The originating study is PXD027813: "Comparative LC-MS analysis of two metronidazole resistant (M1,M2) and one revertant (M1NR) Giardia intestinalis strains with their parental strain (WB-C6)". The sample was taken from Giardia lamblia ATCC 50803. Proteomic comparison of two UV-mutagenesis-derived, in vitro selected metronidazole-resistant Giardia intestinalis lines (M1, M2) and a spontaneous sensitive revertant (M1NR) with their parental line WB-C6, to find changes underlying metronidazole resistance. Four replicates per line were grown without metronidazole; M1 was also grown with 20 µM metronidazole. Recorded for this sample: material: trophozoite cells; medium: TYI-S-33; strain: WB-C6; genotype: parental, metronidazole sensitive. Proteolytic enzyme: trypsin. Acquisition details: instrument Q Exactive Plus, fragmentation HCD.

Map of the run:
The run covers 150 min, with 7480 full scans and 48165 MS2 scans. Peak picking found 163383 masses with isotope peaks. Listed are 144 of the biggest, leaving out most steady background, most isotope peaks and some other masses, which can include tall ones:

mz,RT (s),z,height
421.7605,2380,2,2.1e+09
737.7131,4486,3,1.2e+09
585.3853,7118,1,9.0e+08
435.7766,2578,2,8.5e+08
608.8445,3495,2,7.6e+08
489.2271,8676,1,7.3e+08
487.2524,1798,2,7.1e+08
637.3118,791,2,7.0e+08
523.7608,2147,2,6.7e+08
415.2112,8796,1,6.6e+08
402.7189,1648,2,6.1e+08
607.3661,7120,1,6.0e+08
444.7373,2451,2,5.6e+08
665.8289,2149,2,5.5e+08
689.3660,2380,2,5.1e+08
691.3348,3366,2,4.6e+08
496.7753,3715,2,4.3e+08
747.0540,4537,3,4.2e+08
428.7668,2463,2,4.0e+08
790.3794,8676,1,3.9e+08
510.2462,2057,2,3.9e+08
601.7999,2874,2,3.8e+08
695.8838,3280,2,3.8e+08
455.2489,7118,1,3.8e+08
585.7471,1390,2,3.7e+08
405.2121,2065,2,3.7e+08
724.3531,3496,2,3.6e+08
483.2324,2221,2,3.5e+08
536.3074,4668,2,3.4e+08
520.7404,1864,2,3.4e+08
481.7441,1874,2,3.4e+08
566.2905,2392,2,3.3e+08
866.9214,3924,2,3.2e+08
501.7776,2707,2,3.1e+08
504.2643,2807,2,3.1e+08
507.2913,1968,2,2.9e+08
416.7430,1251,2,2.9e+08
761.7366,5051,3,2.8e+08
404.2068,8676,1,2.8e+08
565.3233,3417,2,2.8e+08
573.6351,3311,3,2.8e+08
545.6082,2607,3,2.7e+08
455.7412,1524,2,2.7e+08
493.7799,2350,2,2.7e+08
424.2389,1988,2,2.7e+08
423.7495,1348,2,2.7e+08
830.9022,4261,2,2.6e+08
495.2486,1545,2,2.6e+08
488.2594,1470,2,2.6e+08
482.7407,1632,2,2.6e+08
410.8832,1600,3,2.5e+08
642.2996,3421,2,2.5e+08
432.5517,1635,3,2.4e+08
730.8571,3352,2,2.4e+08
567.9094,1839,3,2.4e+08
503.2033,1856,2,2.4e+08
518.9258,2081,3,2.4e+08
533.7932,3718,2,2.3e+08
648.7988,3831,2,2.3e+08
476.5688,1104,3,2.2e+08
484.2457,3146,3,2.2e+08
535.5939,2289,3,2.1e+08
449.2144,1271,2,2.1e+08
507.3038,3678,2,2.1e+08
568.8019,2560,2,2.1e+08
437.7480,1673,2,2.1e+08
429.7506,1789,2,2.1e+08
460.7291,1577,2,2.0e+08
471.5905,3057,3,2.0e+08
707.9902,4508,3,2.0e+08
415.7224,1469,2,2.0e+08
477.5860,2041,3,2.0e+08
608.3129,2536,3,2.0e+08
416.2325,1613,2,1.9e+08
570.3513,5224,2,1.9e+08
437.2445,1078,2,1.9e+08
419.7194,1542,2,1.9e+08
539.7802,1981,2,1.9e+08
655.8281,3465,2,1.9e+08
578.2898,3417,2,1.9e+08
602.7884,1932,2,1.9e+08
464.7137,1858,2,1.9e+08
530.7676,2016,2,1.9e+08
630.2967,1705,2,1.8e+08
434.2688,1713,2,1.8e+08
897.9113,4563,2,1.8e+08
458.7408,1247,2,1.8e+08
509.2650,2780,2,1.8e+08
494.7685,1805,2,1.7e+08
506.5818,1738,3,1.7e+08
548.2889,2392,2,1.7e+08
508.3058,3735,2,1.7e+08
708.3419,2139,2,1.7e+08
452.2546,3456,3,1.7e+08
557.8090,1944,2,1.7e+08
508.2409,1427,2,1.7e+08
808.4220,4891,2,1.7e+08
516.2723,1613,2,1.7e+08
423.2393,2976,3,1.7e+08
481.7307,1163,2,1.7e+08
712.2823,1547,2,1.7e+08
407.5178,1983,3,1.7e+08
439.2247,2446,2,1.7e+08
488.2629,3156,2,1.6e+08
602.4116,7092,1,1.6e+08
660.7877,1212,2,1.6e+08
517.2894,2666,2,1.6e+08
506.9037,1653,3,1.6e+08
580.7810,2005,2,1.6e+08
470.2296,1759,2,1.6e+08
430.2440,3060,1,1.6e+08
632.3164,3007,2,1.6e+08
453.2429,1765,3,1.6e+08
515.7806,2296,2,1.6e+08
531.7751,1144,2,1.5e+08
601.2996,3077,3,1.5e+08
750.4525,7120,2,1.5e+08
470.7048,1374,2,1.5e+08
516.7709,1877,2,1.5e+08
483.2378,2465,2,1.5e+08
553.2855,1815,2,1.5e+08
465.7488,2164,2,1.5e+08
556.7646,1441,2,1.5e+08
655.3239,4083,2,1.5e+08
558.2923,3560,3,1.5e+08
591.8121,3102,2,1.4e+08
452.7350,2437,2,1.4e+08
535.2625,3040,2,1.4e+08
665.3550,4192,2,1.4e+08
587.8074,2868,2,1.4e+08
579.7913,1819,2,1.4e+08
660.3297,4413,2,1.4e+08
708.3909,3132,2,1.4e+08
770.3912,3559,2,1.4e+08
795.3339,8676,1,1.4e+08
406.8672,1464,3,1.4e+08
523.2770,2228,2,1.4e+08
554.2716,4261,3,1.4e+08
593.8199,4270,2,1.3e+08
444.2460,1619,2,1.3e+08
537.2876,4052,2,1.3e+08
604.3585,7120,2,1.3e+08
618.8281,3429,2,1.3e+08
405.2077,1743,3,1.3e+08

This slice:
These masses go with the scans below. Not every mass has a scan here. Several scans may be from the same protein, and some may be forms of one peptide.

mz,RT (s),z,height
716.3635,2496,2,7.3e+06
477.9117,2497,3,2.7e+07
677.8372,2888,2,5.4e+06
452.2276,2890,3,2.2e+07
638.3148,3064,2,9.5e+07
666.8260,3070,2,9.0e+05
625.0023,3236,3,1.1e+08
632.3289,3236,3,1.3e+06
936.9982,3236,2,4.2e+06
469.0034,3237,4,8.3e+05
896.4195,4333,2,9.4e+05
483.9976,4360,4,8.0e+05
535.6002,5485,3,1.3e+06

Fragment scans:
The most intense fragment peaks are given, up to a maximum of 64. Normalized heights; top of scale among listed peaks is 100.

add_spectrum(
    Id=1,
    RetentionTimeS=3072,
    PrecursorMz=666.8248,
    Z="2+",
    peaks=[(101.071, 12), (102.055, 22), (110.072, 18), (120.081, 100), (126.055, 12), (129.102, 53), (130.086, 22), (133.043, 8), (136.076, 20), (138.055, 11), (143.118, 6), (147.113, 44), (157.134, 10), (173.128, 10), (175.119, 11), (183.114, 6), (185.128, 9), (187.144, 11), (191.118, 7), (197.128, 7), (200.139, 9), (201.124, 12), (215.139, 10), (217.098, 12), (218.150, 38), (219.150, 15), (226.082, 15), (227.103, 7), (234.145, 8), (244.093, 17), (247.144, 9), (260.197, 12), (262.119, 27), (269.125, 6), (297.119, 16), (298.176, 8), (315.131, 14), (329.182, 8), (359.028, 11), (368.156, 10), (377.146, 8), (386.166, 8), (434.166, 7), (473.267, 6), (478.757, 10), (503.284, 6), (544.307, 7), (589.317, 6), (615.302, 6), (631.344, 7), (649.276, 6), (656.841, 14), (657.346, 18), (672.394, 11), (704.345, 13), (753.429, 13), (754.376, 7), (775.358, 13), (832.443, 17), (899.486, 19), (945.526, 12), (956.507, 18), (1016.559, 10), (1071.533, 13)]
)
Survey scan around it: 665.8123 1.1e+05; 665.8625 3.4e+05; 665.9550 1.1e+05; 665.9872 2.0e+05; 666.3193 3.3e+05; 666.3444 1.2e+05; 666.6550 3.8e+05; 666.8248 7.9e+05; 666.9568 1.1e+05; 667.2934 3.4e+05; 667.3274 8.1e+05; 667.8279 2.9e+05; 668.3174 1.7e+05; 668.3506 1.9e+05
Best candidate: FNDPEVQAD[Carbamidomethyl]LK
Match confidence: likely
Protein: Cytosolic heat shock protein 70 (GL50803_0088765, A8BCR6), if the peptide is right
Peak labels: 101.071 = Imm-Q, 102.055 = Imm-E, 120.081 = Imm-F, 129.102 = y1-H2O, 130.086 = y1-NH3, 147.113 = y1, 260.197 = y2, 262.119 = b2, 377.146 = b3, 478.757 = y8 2+, 503.284 = y4, 631.344 = y5, 956.507 = y8, 1071.533 = y9

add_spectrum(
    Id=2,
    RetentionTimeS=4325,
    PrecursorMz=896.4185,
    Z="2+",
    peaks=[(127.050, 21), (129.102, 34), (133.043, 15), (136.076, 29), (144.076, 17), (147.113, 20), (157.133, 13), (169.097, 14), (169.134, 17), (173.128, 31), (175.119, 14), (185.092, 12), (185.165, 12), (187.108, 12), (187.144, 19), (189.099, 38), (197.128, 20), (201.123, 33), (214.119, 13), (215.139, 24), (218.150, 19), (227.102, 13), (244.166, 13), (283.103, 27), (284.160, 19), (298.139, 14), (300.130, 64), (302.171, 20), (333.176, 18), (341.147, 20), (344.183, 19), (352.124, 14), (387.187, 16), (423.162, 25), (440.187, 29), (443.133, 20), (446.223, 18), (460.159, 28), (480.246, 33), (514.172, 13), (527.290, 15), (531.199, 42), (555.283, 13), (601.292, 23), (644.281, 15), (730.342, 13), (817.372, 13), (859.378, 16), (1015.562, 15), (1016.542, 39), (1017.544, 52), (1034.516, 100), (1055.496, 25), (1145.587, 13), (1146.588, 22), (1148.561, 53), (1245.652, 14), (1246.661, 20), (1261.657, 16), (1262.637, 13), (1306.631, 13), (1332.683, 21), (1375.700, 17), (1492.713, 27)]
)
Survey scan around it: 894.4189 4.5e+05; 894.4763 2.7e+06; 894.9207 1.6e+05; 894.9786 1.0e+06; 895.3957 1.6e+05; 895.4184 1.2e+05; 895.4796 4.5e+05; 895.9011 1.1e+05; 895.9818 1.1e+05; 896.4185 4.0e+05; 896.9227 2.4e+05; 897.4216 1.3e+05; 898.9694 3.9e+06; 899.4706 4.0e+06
Best candidate: [Carbamidomethyl]-NQC[Carbamidomethyl]ALNPENTIFDAK
Match confidence: toss-up
Protein: Cytosolic heat shock protein 70 (GL50803_0088765, A8BCR6), if the peptide is right
Peak labels: 129.102 = y1-H2O, 133.043 = Imm-C(cam), 144.076 = a1, 147.113 = y1, 201.123 = y2-NH3, 218.150 = y2, 283.103 = b2-NH3, 300.130 = b2, 333.176 = y3, 341.147 = internal NPE, 443.133 = b3-NH3, 460.159 = b3, 480.246 = y4, 514.172 = b4-NH3, 531.199 = b4, 644.281 = b5, 1034.516 = y9, 1148.561 = y10, 1332.683 = y12, 1492.713 = y13

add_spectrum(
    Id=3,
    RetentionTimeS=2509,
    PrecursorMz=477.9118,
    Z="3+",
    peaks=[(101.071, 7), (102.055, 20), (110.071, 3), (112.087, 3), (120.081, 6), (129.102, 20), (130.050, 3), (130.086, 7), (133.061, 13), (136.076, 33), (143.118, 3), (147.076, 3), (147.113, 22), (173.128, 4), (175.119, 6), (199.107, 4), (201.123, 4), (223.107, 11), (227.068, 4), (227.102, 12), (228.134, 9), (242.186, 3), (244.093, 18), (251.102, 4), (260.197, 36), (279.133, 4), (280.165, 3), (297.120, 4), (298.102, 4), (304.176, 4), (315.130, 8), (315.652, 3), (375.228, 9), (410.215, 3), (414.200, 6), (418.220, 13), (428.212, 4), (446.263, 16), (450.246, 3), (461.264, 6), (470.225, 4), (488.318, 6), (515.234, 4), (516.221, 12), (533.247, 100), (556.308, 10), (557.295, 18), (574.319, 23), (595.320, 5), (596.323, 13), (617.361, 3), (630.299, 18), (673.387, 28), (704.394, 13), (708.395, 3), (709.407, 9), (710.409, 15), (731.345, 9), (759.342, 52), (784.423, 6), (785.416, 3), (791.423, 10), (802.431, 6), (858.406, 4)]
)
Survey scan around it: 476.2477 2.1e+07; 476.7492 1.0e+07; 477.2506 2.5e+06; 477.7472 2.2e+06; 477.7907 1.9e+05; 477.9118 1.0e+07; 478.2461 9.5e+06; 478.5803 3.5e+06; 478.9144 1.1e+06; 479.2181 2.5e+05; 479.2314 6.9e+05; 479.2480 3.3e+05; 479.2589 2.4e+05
Best candidate: RFNDPEVQADLK
Match confidence: near certain
Protein: Cytosolic heat shock protein 70 (GL50803_0088765, A8BCR6)
Peak labels: 101.071 = Imm-Q, 102.055 = Imm-E, 112.087 = Imm-R-NH3, 120.081 = Imm-F, 129.102 = y1-H2O, 130.086 = y1-NH3, 147.113 = y1, 199.107 = internal PE-CO, 227.102 = internal PE, 228.134 = internal VQ, 242.186 = y2-H2O, 260.197 = y2, 304.176 = b2, 315.130 = internal QAD, 315.652 = b5 2+, 375.228 = y3, 414.200 = internal VQAD, 418.220 = b3, 428.212 = internal EVQA, 446.263 = y4, 450.246 = y8 2+, 515.234 = b4-H2O, 516.221 = b4-NH3, 533.247 = b4, 556.308 = y5-H2O, 557.295 = y5-NH3, 574.319 = y5, 630.299 = b5, 673.387 = y6, 731.345 = a6, 759.342 = b6, 784.423 = y7-H2O, 802.431 = y7, 858.406 = b7

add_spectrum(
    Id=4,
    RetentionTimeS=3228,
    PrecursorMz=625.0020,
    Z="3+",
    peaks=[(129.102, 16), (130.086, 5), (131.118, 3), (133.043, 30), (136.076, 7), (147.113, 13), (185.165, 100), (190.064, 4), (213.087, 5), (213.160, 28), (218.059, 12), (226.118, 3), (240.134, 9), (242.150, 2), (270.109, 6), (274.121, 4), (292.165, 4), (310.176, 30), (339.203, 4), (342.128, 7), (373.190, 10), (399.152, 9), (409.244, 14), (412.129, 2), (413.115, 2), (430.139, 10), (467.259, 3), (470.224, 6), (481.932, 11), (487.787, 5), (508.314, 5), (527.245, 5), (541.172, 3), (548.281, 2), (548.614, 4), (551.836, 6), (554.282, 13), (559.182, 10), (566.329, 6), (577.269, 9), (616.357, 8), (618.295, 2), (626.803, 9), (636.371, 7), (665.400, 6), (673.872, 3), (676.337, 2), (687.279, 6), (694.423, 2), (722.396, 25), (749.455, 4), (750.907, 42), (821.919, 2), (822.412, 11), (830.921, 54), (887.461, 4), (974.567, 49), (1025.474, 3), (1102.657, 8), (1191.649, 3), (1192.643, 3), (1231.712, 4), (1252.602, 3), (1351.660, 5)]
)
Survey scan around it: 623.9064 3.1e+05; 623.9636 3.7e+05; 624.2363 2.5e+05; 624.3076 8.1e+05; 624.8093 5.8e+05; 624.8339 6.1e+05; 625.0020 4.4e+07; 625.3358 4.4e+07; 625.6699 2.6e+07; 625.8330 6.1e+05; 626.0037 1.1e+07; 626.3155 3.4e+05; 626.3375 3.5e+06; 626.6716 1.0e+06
Best candidate: VIC[Carbamidomethyl]GPDEKPQIQVVYK
Match confidence: near certain
Protein: Cytosolic heat shock protein 70 (GL50803_0088765, A8BCR6)
Peak labels: 129.102 = y1-H2O, 130.086 = y1-NH3, 133.043 = Imm-C(cam), 136.076 = Imm-Y, 147.113 = y1, 185.165 = a2, 190.064 = internal C[Carbamidomethyl]G-CO, 213.087 = internal PD, 213.160 = b2, 218.059 = internal C[Carbamidomethyl]G, 226.118 = internal PQ, 242.150 = internal QI, 270.109 = internal GPD, 274.121 = internal IC[Carbamidomethyl], 292.165 = y2-H2O, 310.176 = y2, 339.203 = internal PQI, 342.128 = internal PDE, 373.190 = b3, 399.152 = internal GPDE, 409.244 = y3, 430.139 = internal C[Carbamidomethyl]GPD, 467.259 = internal PQIQ, 470.224 = internal PDEK, 487.787 = y8 2+, 508.314 = y4, 551.836 = y9 2+, 554.282 = y14 3+, 566.329 = internal PQIQV, 616.357 = y10 2+, 636.371 = y5, 665.400 = internal PQIQVV, 673.872 = y11 2+, 722.396 = y12 2+, 749.455 = y6, 750.907 = y13 2+, 821.919 = y14-H2O 2+, 822.412 = y14-NH3 2+, 830.921 = y14 2+, 887.461 = y15 2+, 974.567 = y8, 1102.657 = y9, 1231.712 = y10

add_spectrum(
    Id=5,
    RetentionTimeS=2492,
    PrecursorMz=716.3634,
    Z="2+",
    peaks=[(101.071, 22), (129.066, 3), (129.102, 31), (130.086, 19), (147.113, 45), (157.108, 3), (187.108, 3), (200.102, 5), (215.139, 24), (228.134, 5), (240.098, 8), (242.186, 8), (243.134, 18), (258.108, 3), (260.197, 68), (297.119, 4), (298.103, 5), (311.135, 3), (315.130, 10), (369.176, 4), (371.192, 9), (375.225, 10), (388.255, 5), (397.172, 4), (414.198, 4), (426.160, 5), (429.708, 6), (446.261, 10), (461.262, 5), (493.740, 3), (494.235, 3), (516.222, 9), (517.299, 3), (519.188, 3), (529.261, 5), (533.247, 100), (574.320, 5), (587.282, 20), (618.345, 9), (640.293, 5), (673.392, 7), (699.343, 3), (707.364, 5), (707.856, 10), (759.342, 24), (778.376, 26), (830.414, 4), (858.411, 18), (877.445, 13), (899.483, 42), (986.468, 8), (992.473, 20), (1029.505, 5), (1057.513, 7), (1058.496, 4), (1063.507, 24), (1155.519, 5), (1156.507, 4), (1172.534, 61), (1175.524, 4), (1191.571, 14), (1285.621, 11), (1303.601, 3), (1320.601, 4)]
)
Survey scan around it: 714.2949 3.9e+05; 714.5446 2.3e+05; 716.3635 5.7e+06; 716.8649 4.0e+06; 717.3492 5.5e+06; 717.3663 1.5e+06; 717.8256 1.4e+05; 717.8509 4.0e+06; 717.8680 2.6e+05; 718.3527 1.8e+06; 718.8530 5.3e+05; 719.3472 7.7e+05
The same neutral mass as scan 3, at another charge and at about the same time. The peaks in common include scan 3's b6, b7, y1, y2, y3, y4, y5 and y6.
Best candidate: RFNDPEVQADLK
Match confidence: near certain
Protein: Cytosolic heat shock protein 70 (GL50803_0088765, A8BCR6)
Peak labels: 101.071 = Imm-Q, 129.102 = y1-H2O, 130.086 = y1-NH3, 147.113 = y1, 200.102 = internal QA, 228.134 = internal VQ, 242.186 = y2-H2O, 260.197 = y2, 315.130 = internal QAD, 375.225 = y3, 414.198 = internal VQAD, 429.708 = b7 2+, 446.261 = y4, 493.740 = b8 2+, 516.222 = b4-NH3, 529.261 = b9 2+, 533.247 = b4, 574.320 = y5, 640.293 = internal PEVQAD, 673.392 = y6, 707.364 = precursor-H2O 2+, 707.856 = precursor-NH3 2+, 759.342 = b6, 830.414 = a7, 858.411 = b7, 899.483 = y8, 986.468 = b8, 1029.505 = a9, 1057.513 = b9, 1172.534 = b10, 1285.621 = b11
Looks chimeric with: IEQADVC[Carbamidomethyl]TEQLK/2 at m/z 717.35, with 243.134 = b2, 371.192 = b3, 388.255 = y3, 517.299 = y4, 618.345 = y5, 778.376 = y6, 877.445 = y7, 992.473 = y8, 1063.507 = y9, 1191.571 = y10

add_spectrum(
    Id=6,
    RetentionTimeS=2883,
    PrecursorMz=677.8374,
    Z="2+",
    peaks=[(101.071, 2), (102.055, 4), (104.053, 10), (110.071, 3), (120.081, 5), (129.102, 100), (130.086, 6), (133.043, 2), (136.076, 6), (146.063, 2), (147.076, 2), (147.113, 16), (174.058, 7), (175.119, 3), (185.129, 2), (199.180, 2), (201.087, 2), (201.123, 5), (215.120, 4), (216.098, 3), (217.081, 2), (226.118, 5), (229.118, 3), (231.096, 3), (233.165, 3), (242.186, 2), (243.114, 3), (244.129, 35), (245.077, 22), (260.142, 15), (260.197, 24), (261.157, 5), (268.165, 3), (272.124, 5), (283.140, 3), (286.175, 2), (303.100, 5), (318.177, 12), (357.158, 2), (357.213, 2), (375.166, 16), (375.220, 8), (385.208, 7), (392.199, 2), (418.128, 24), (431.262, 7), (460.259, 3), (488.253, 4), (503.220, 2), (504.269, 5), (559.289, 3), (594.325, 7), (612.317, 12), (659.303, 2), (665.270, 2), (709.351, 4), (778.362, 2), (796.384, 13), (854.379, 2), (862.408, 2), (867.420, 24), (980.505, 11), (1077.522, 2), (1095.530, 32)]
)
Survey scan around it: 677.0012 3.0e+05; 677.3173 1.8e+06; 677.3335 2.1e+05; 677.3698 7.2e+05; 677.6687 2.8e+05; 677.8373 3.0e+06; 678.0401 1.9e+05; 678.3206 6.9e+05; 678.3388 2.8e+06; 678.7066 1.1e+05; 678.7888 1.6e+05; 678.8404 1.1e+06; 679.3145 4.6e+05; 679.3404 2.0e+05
Best candidate: MKDIASDYLGNK
Match confidence: near certain
Protein: Cytosolic heat shock protein 70 (GL50803_0088765, A8BCR6)
Peak labels: 104.053 = Imm-M, 129.102 = y1-H2O, 130.086 = y1-NH3, 136.076 = Imm-Y, 147.113 = y1, 185.129 = internal IA, 201.123 = internal DI-CO, 229.118 = internal DI, 243.114 = b2-NH3, 244.129 = y2-NH3, 260.142 = b2, 261.157 = y2, 318.177 = y3, 357.158 = b3-H2O, 357.213 = internal KDI, 375.166 = b3, 431.262 = y4, 460.259 = a4, 488.253 = b4, 559.289 = b5, 594.325 = y5, 612.317 = y11 2+, 709.351 = y6, 796.384 = y7, 867.420 = y8, 980.505 = y9, 1077.522 = y10-H2O, 1095.530 = y10

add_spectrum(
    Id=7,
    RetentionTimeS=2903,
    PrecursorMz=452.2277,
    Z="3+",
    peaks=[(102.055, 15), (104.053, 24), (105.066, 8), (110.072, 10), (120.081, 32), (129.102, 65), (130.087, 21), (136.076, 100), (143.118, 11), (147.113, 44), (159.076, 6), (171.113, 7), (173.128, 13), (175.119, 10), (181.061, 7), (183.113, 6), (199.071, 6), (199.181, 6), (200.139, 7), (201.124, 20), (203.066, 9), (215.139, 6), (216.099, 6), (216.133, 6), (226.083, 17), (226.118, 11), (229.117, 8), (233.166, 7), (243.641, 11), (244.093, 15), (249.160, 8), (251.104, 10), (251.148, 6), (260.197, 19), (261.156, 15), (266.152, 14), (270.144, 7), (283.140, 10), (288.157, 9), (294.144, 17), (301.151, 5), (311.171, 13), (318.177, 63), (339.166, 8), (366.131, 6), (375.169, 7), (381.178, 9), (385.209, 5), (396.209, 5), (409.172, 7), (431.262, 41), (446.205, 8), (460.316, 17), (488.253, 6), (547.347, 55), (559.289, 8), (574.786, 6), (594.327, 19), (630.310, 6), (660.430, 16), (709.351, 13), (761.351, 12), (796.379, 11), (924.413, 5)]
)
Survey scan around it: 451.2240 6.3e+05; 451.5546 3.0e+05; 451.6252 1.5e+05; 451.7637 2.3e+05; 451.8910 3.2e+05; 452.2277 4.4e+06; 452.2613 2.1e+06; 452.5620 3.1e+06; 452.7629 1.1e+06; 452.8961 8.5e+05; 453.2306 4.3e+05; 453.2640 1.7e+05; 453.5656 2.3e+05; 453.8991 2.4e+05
Same neutral mass as scan 6, in a different charge state and at about the same time. The peaks in common include that scan's b5, y1, y2, y3, y4, y5, y6 and y7.
Best candidate: MKDIASDYLGNK
Match confidence: near certain
Protein: Cytosolic heat shock protein 70 (GL50803_0088765, A8BCR6)
Peak labels: 104.053 = Imm-M, 129.102 = y1-H2O, 130.087 = y1-NH3, 136.076 = Imm-Y, 143.118 = internal LG-CO, 147.113 = y1, 159.076 = internal AS, 171.113 = internal LG, 201.124 = internal DI-CO, 203.066 = internal SD, 216.133 = y4 2+, 229.117 = internal DI, 261.156 = y2, 301.151 = y3-NH3, 318.177 = y3, 366.131 = internal SDY, 375.169 = b3, 381.178 = b7 2+, 431.262 = y4, 488.253 = b4, 559.289 = b5, 594.327 = y5, 709.351 = y6, 761.351 = b7, 796.379 = y7, 924.413 = b8

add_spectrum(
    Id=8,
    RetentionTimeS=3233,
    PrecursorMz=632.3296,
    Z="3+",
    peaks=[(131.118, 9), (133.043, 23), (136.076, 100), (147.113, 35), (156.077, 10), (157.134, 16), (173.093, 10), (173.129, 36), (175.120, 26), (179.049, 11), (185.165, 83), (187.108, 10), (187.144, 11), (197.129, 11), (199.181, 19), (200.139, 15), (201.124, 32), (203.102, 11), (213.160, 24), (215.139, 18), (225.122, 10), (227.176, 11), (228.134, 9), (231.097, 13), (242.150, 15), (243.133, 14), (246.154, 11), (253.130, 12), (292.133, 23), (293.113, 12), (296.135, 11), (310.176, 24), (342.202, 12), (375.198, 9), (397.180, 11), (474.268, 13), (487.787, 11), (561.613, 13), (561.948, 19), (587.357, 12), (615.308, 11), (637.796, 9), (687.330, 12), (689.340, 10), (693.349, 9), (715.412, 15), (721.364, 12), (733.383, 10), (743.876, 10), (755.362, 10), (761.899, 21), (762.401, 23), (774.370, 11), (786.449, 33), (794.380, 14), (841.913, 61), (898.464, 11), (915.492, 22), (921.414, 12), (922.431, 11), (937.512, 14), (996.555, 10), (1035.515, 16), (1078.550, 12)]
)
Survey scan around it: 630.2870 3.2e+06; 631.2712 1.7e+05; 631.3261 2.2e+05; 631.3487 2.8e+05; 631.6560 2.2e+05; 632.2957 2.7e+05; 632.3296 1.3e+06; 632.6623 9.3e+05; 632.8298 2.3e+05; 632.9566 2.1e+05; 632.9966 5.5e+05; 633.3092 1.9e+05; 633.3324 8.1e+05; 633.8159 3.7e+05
Compared with scan 4, this peptide measures about 21.98 Da heavier. Shared peaks include scan 4's b2, y1, y2 and y8 2+. Shifted by that mass, divided by the ion's charge: that scan's y12 2+ to 733.383, y13 2+ to 761.899, y14 2+ to 841.913, y14 3+ to 561.613, y15 2+ to 898.464.
Best candidate: VIC[Carbamidomethyl]GPDEKPQIQVVYK and a sodium ion in place of a proton (+21.982 Da), position not fixed by the fragments
Match confidence: very likely
Protein: Cytosolic heat shock protein 70 (GL50803_0088765, A8BCR6)
Peak labels: 133.043 = Imm-C(cam), 136.076 = Imm-Y, 147.113 = y1, 185.165 = a2, 213.160 = b2, 310.176 = y2, 487.787 = y8 2+, 561.613 = y14 3+, 561.948 = y14 3+ isotope, 733.383 = y12 2+, 743.876 = b13 2+, 761.899 = y13 2+, 762.401 = y13 2+ isotope, 841.913 = y14 2+, 898.464 = y15 2+, 921.414 = b8

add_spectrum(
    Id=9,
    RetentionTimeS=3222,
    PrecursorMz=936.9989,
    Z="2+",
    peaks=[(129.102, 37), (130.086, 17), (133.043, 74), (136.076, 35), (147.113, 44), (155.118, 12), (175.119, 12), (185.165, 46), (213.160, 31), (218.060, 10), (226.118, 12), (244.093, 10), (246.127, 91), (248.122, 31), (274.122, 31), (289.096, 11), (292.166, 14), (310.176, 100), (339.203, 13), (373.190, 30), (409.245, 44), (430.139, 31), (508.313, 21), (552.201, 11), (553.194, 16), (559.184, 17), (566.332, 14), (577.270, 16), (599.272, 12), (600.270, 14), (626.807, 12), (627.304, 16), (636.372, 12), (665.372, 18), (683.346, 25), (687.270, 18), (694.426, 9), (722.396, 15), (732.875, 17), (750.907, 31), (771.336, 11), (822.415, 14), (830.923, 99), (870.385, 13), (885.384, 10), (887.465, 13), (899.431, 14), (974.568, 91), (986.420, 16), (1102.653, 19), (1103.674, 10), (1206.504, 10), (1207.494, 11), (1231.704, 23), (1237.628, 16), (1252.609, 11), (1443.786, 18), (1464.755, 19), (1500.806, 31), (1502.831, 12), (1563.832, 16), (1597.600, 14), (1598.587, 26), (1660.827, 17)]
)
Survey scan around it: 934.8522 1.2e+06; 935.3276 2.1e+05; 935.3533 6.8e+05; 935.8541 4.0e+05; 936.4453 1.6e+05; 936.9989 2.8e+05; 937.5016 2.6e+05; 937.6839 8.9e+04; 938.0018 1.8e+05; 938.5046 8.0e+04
The same neutral mass as scan 4, at another charge and at about the same time. Shared peaks include that scan's y5, y8, y9, y10, y12 2+, y13 2+, y14 2+ and y15 2+.
Best candidate: VIC[Carbamidomethyl]GPDEKPQIQVVYK
Match confidence: near certain
Protein: Cytosolic heat shock protein 70 (GL50803_0088765, A8BCR6)
Peak labels: 129.102 = y1-H2O, 130.086 = y1-NH3, 133.043 = Imm-C(cam), 136.076 = Imm-Y, 147.113 = y1, 185.165 = a2, 213.160 = b2, 218.060 = internal C[Carbamidomethyl]G, 226.118 = internal PQ, 246.127 = internal IC[Carbamidomethyl]-CO, 274.122 = internal IC[Carbamidomethyl], 292.166 = y2-H2O, 310.176 = y2, 339.203 = internal PQI, 373.190 = b3, 409.245 = y3, 430.139 = internal C[Carbamidomethyl]GPD, 508.313 = y4, 566.332 = internal PQIQV, 636.372 = y5, 683.346 = b12 2+, 722.396 = y12 2+, 732.875 = b13 2+, 750.907 = y13 2+, 771.336 = b7, 822.415 = y14-NH3 2+, 830.923 = y14 2+, 887.465 = y15 2+, 899.431 = b8, 974.568 = y8, 1102.653 = y9, 1231.704 = y10, 1237.628 = b11, 1443.786 = y12, 1464.755 = b13, 1500.806 = y13, 1563.832 = b14, 1660.827 = y14

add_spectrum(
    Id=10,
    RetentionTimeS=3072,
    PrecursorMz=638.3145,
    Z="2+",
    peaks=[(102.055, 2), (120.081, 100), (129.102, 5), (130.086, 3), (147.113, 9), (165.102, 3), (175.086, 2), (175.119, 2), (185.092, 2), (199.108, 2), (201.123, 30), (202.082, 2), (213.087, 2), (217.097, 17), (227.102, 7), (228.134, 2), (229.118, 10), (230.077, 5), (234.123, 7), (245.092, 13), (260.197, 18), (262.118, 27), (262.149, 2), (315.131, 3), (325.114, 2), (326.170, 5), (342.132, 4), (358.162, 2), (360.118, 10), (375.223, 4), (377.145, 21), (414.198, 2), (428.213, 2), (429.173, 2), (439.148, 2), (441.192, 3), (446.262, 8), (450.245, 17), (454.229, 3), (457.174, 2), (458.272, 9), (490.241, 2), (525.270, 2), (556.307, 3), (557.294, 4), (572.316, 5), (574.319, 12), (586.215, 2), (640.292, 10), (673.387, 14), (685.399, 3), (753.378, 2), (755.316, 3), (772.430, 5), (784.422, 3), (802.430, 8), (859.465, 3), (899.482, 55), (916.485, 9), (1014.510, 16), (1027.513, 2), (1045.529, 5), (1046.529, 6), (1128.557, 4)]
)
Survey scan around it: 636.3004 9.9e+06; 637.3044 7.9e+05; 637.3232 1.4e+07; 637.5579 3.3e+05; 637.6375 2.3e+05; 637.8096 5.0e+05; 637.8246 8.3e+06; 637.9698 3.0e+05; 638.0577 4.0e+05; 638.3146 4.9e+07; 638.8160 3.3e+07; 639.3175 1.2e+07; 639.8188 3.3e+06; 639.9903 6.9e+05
Against scan 5, the neutral mass is about 156.10 Da lighter. Shared peaks include scan 5's y1, y2, y3, y4, y5, y6 and y8. Moved by the same mass: scan 5's b4 to 377.145 (b3 here).
Best candidate: FNDPEVQADLK
Match confidence: near certain
Protein: Cytosolic heat shock protein 70 (GL50803_0088765, A8BCR6)
Peak labels: 102.055 = Imm-E, 120.081 = Imm-F, 129.102 = y1-H2O, 130.086 = y1-NH3, 147.113 = y1, 185.092 = internal DP-CO, 199.108 = internal PE-CO, 201.123 = internal EV-CO, 202.082 = internal ND-CO, 213.087 = internal DP, 227.102 = internal PE, 228.134 = internal VQ, 229.118 = internal EV, 230.077 = internal ND, 234.123 = a2, 245.092 = b2-NH3, 260.197 = y2, 262.118 = b2, 315.131 = internal QAD, 326.170 = internal PEV, 342.132 = internal DPE, 360.118 = b3-NH3, 375.223 = y3, 377.145 = b3, 414.198 = internal VQAD, 428.213 = internal EVQA, 446.262 = y4, 450.245 = y8 2+, 454.229 = internal PEVQ, 457.174 = b4-NH3, 525.270 = internal PEVQA, 556.307 = y5-H2O, 557.294 = y5-NH3, 574.319 = y5, 586.215 = b5-NH3, 640.292 = internal PEVQAD, 673.387 = y6, 784.422 = y7-H2O, 802.430 = y7, 899.482 = y8, 1014.510 = y9, 1128.557 = y10

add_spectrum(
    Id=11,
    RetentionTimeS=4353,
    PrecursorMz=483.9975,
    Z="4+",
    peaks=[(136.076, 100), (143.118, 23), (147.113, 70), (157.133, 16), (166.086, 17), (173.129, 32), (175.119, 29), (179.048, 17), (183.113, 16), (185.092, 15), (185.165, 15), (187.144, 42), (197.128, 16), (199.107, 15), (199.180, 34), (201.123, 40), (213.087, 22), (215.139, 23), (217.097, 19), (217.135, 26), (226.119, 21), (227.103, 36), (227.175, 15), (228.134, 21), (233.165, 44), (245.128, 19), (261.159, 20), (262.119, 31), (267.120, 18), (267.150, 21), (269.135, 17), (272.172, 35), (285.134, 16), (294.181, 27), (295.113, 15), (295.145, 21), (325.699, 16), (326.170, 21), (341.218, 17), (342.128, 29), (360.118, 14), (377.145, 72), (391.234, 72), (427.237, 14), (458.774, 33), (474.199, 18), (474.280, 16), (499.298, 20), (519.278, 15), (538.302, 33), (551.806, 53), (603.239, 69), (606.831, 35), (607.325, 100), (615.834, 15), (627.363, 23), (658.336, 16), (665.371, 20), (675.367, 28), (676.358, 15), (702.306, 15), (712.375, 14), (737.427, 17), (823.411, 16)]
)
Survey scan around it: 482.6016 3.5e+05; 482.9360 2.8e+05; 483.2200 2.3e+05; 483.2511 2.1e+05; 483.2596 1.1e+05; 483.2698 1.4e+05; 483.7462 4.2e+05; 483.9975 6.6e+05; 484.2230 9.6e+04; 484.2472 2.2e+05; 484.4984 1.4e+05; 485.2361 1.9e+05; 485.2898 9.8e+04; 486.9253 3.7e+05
Best candidate: FNDPEVQADLKHFPFK isolated at M+1
Match confidence: near certain
Protein: Cytosolic heat shock protein 70 (GL50803_0088765, A8BCR6)
Peak labels: 147.113 = y1, 185.092 = internal DP-CO, 199.107 = internal PE-CO, 213.087 = internal DP, 217.135 = internal FP-CO, 227.103 = internal PE, 228.134 = internal VQ, 245.128 = internal FP, 262.119 = b2, 285.134 = internal HF, 294.181 = y2, 326.170 = internal PEV, 342.128 = internal DPE, 360.118 = b3-NH3, 377.145 = b3, 391.234 = y3, 458.774 = y7 2+, 474.199 = b4, 519.278 = y13 3+, 538.302 = y4, 551.806 = y9 2+, 603.239 = b5, 606.831 = y10-H2O 2+, 607.325 = y10-NH3 2+, 615.834 = y10 2+, 658.336 = y5-NH3, 665.371 = y11 2+, 675.367 = y5, 702.306 = b6

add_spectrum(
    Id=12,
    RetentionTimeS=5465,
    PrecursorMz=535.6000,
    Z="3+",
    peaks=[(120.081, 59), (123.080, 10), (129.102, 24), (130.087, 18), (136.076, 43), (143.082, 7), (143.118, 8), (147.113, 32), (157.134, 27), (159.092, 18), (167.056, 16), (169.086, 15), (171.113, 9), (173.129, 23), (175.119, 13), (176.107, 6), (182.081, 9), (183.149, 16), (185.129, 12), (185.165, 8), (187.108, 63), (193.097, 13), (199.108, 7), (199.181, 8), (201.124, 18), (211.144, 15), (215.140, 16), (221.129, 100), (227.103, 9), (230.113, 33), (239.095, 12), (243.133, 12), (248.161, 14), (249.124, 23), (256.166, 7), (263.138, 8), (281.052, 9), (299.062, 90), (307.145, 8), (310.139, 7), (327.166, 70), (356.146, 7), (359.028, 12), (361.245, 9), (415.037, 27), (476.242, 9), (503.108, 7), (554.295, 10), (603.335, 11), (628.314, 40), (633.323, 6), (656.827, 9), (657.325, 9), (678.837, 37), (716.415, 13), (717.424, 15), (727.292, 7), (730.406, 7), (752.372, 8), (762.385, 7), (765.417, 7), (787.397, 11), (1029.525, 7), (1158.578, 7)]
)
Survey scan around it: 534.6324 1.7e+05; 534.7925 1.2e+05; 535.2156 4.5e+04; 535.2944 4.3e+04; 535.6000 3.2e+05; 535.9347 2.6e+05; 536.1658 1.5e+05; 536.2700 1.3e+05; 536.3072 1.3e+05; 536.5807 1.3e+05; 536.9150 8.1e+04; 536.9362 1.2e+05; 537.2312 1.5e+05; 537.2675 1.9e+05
Best candidate: TFTPEEISSMVLTK + a sodium ion in place of a proton (+21.982 Da) (site open)
Match confidence: very likely
Protein: Cytosolic heat shock protein 70 (GL50803_0088765, A8BCR6)
Peak labels: 120.081 = Imm-F, 129.102 = y1-H2O, 130.087 = y1-NH3, 147.113 = y1, 221.129 = a2, 248.161 = y2, 249.124 = b2, 361.245 = y3, 628.314 = y11 2+, 678.837 = y12 2+, 727.292 = b6, 752.372 = y13 2+, 765.417 = y7, 1029.525 = y9, 1158.578 = y10

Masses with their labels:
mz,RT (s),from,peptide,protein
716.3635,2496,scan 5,RFNDPEVQADLK,Cytosolic heat shock protein 70 (A8BCR6)
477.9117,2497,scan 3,RFNDPEVQADLK,Cytosolic heat shock protein 70 (A8BCR6)
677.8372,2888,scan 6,MKDIASDYLGNK,Cytosolic heat shock protein 70 (A8BCR6)
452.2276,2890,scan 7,MKDIASDYLGNK,Cytosolic heat shock protein 70 (A8BCR6)
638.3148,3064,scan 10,FNDPEVQADLK,Cytosolic heat shock protein 70 (A8BCR6)
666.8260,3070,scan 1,FNDPEVQAD[Carbamidomethyl]LK (uncertain),"Cytosolic heat shock protein 70 (A8BCR6), if the peptide is right"
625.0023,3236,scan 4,VIC[Carbamidomethyl]GPDEKPQIQVVYK,Cytosolic heat shock protein 70 (A8BCR6)
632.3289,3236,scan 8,"VIC[Carbamidomethyl]GPDEKPQIQVVYK plus a sodium ion in place of a proton (+21.982 Da), site not determined",Cytosolic heat shock protein 70 (A8BCR6)
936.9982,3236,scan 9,VIC[Carbamidomethyl]GPDEKPQIQVVYK,Cytosolic heat shock protein 70 (A8BCR6)
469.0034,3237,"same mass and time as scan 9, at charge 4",VIC[Carbamidomethyl]GPDEKPQIQVVYK,Cytosolic heat shock protein 70 (A8BCR6)
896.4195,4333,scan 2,[Carbamidomethyl]-NQC[Carbamidomethyl]ALNPENTIFDAK (uncertain),"Cytosolic heat shock protein 70 (A8BCR6), if the peptide is right"
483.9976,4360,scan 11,FNDPEVQADLKHFPFK isolated at M+1,Cytosolic heat shock protein 70 (A8BCR6)
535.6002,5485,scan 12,TFTPEEISSMVLTK with a sodium ion in place of a proton (+21.982 Da); the site is not settled,Cytosolic heat shock protein 70 (A8BCR6)

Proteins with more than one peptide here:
- Scans 3, 4, 5, 6, 7, 8, 9, 10, 11 and 12: 6 peptides of Cytosolic heat shock protein 70 (GL50803_0088765, A8BCR6). These scans cover residues 77-109 and 114-139 of its 664 residues. Scans 1 and 2 may belong here too.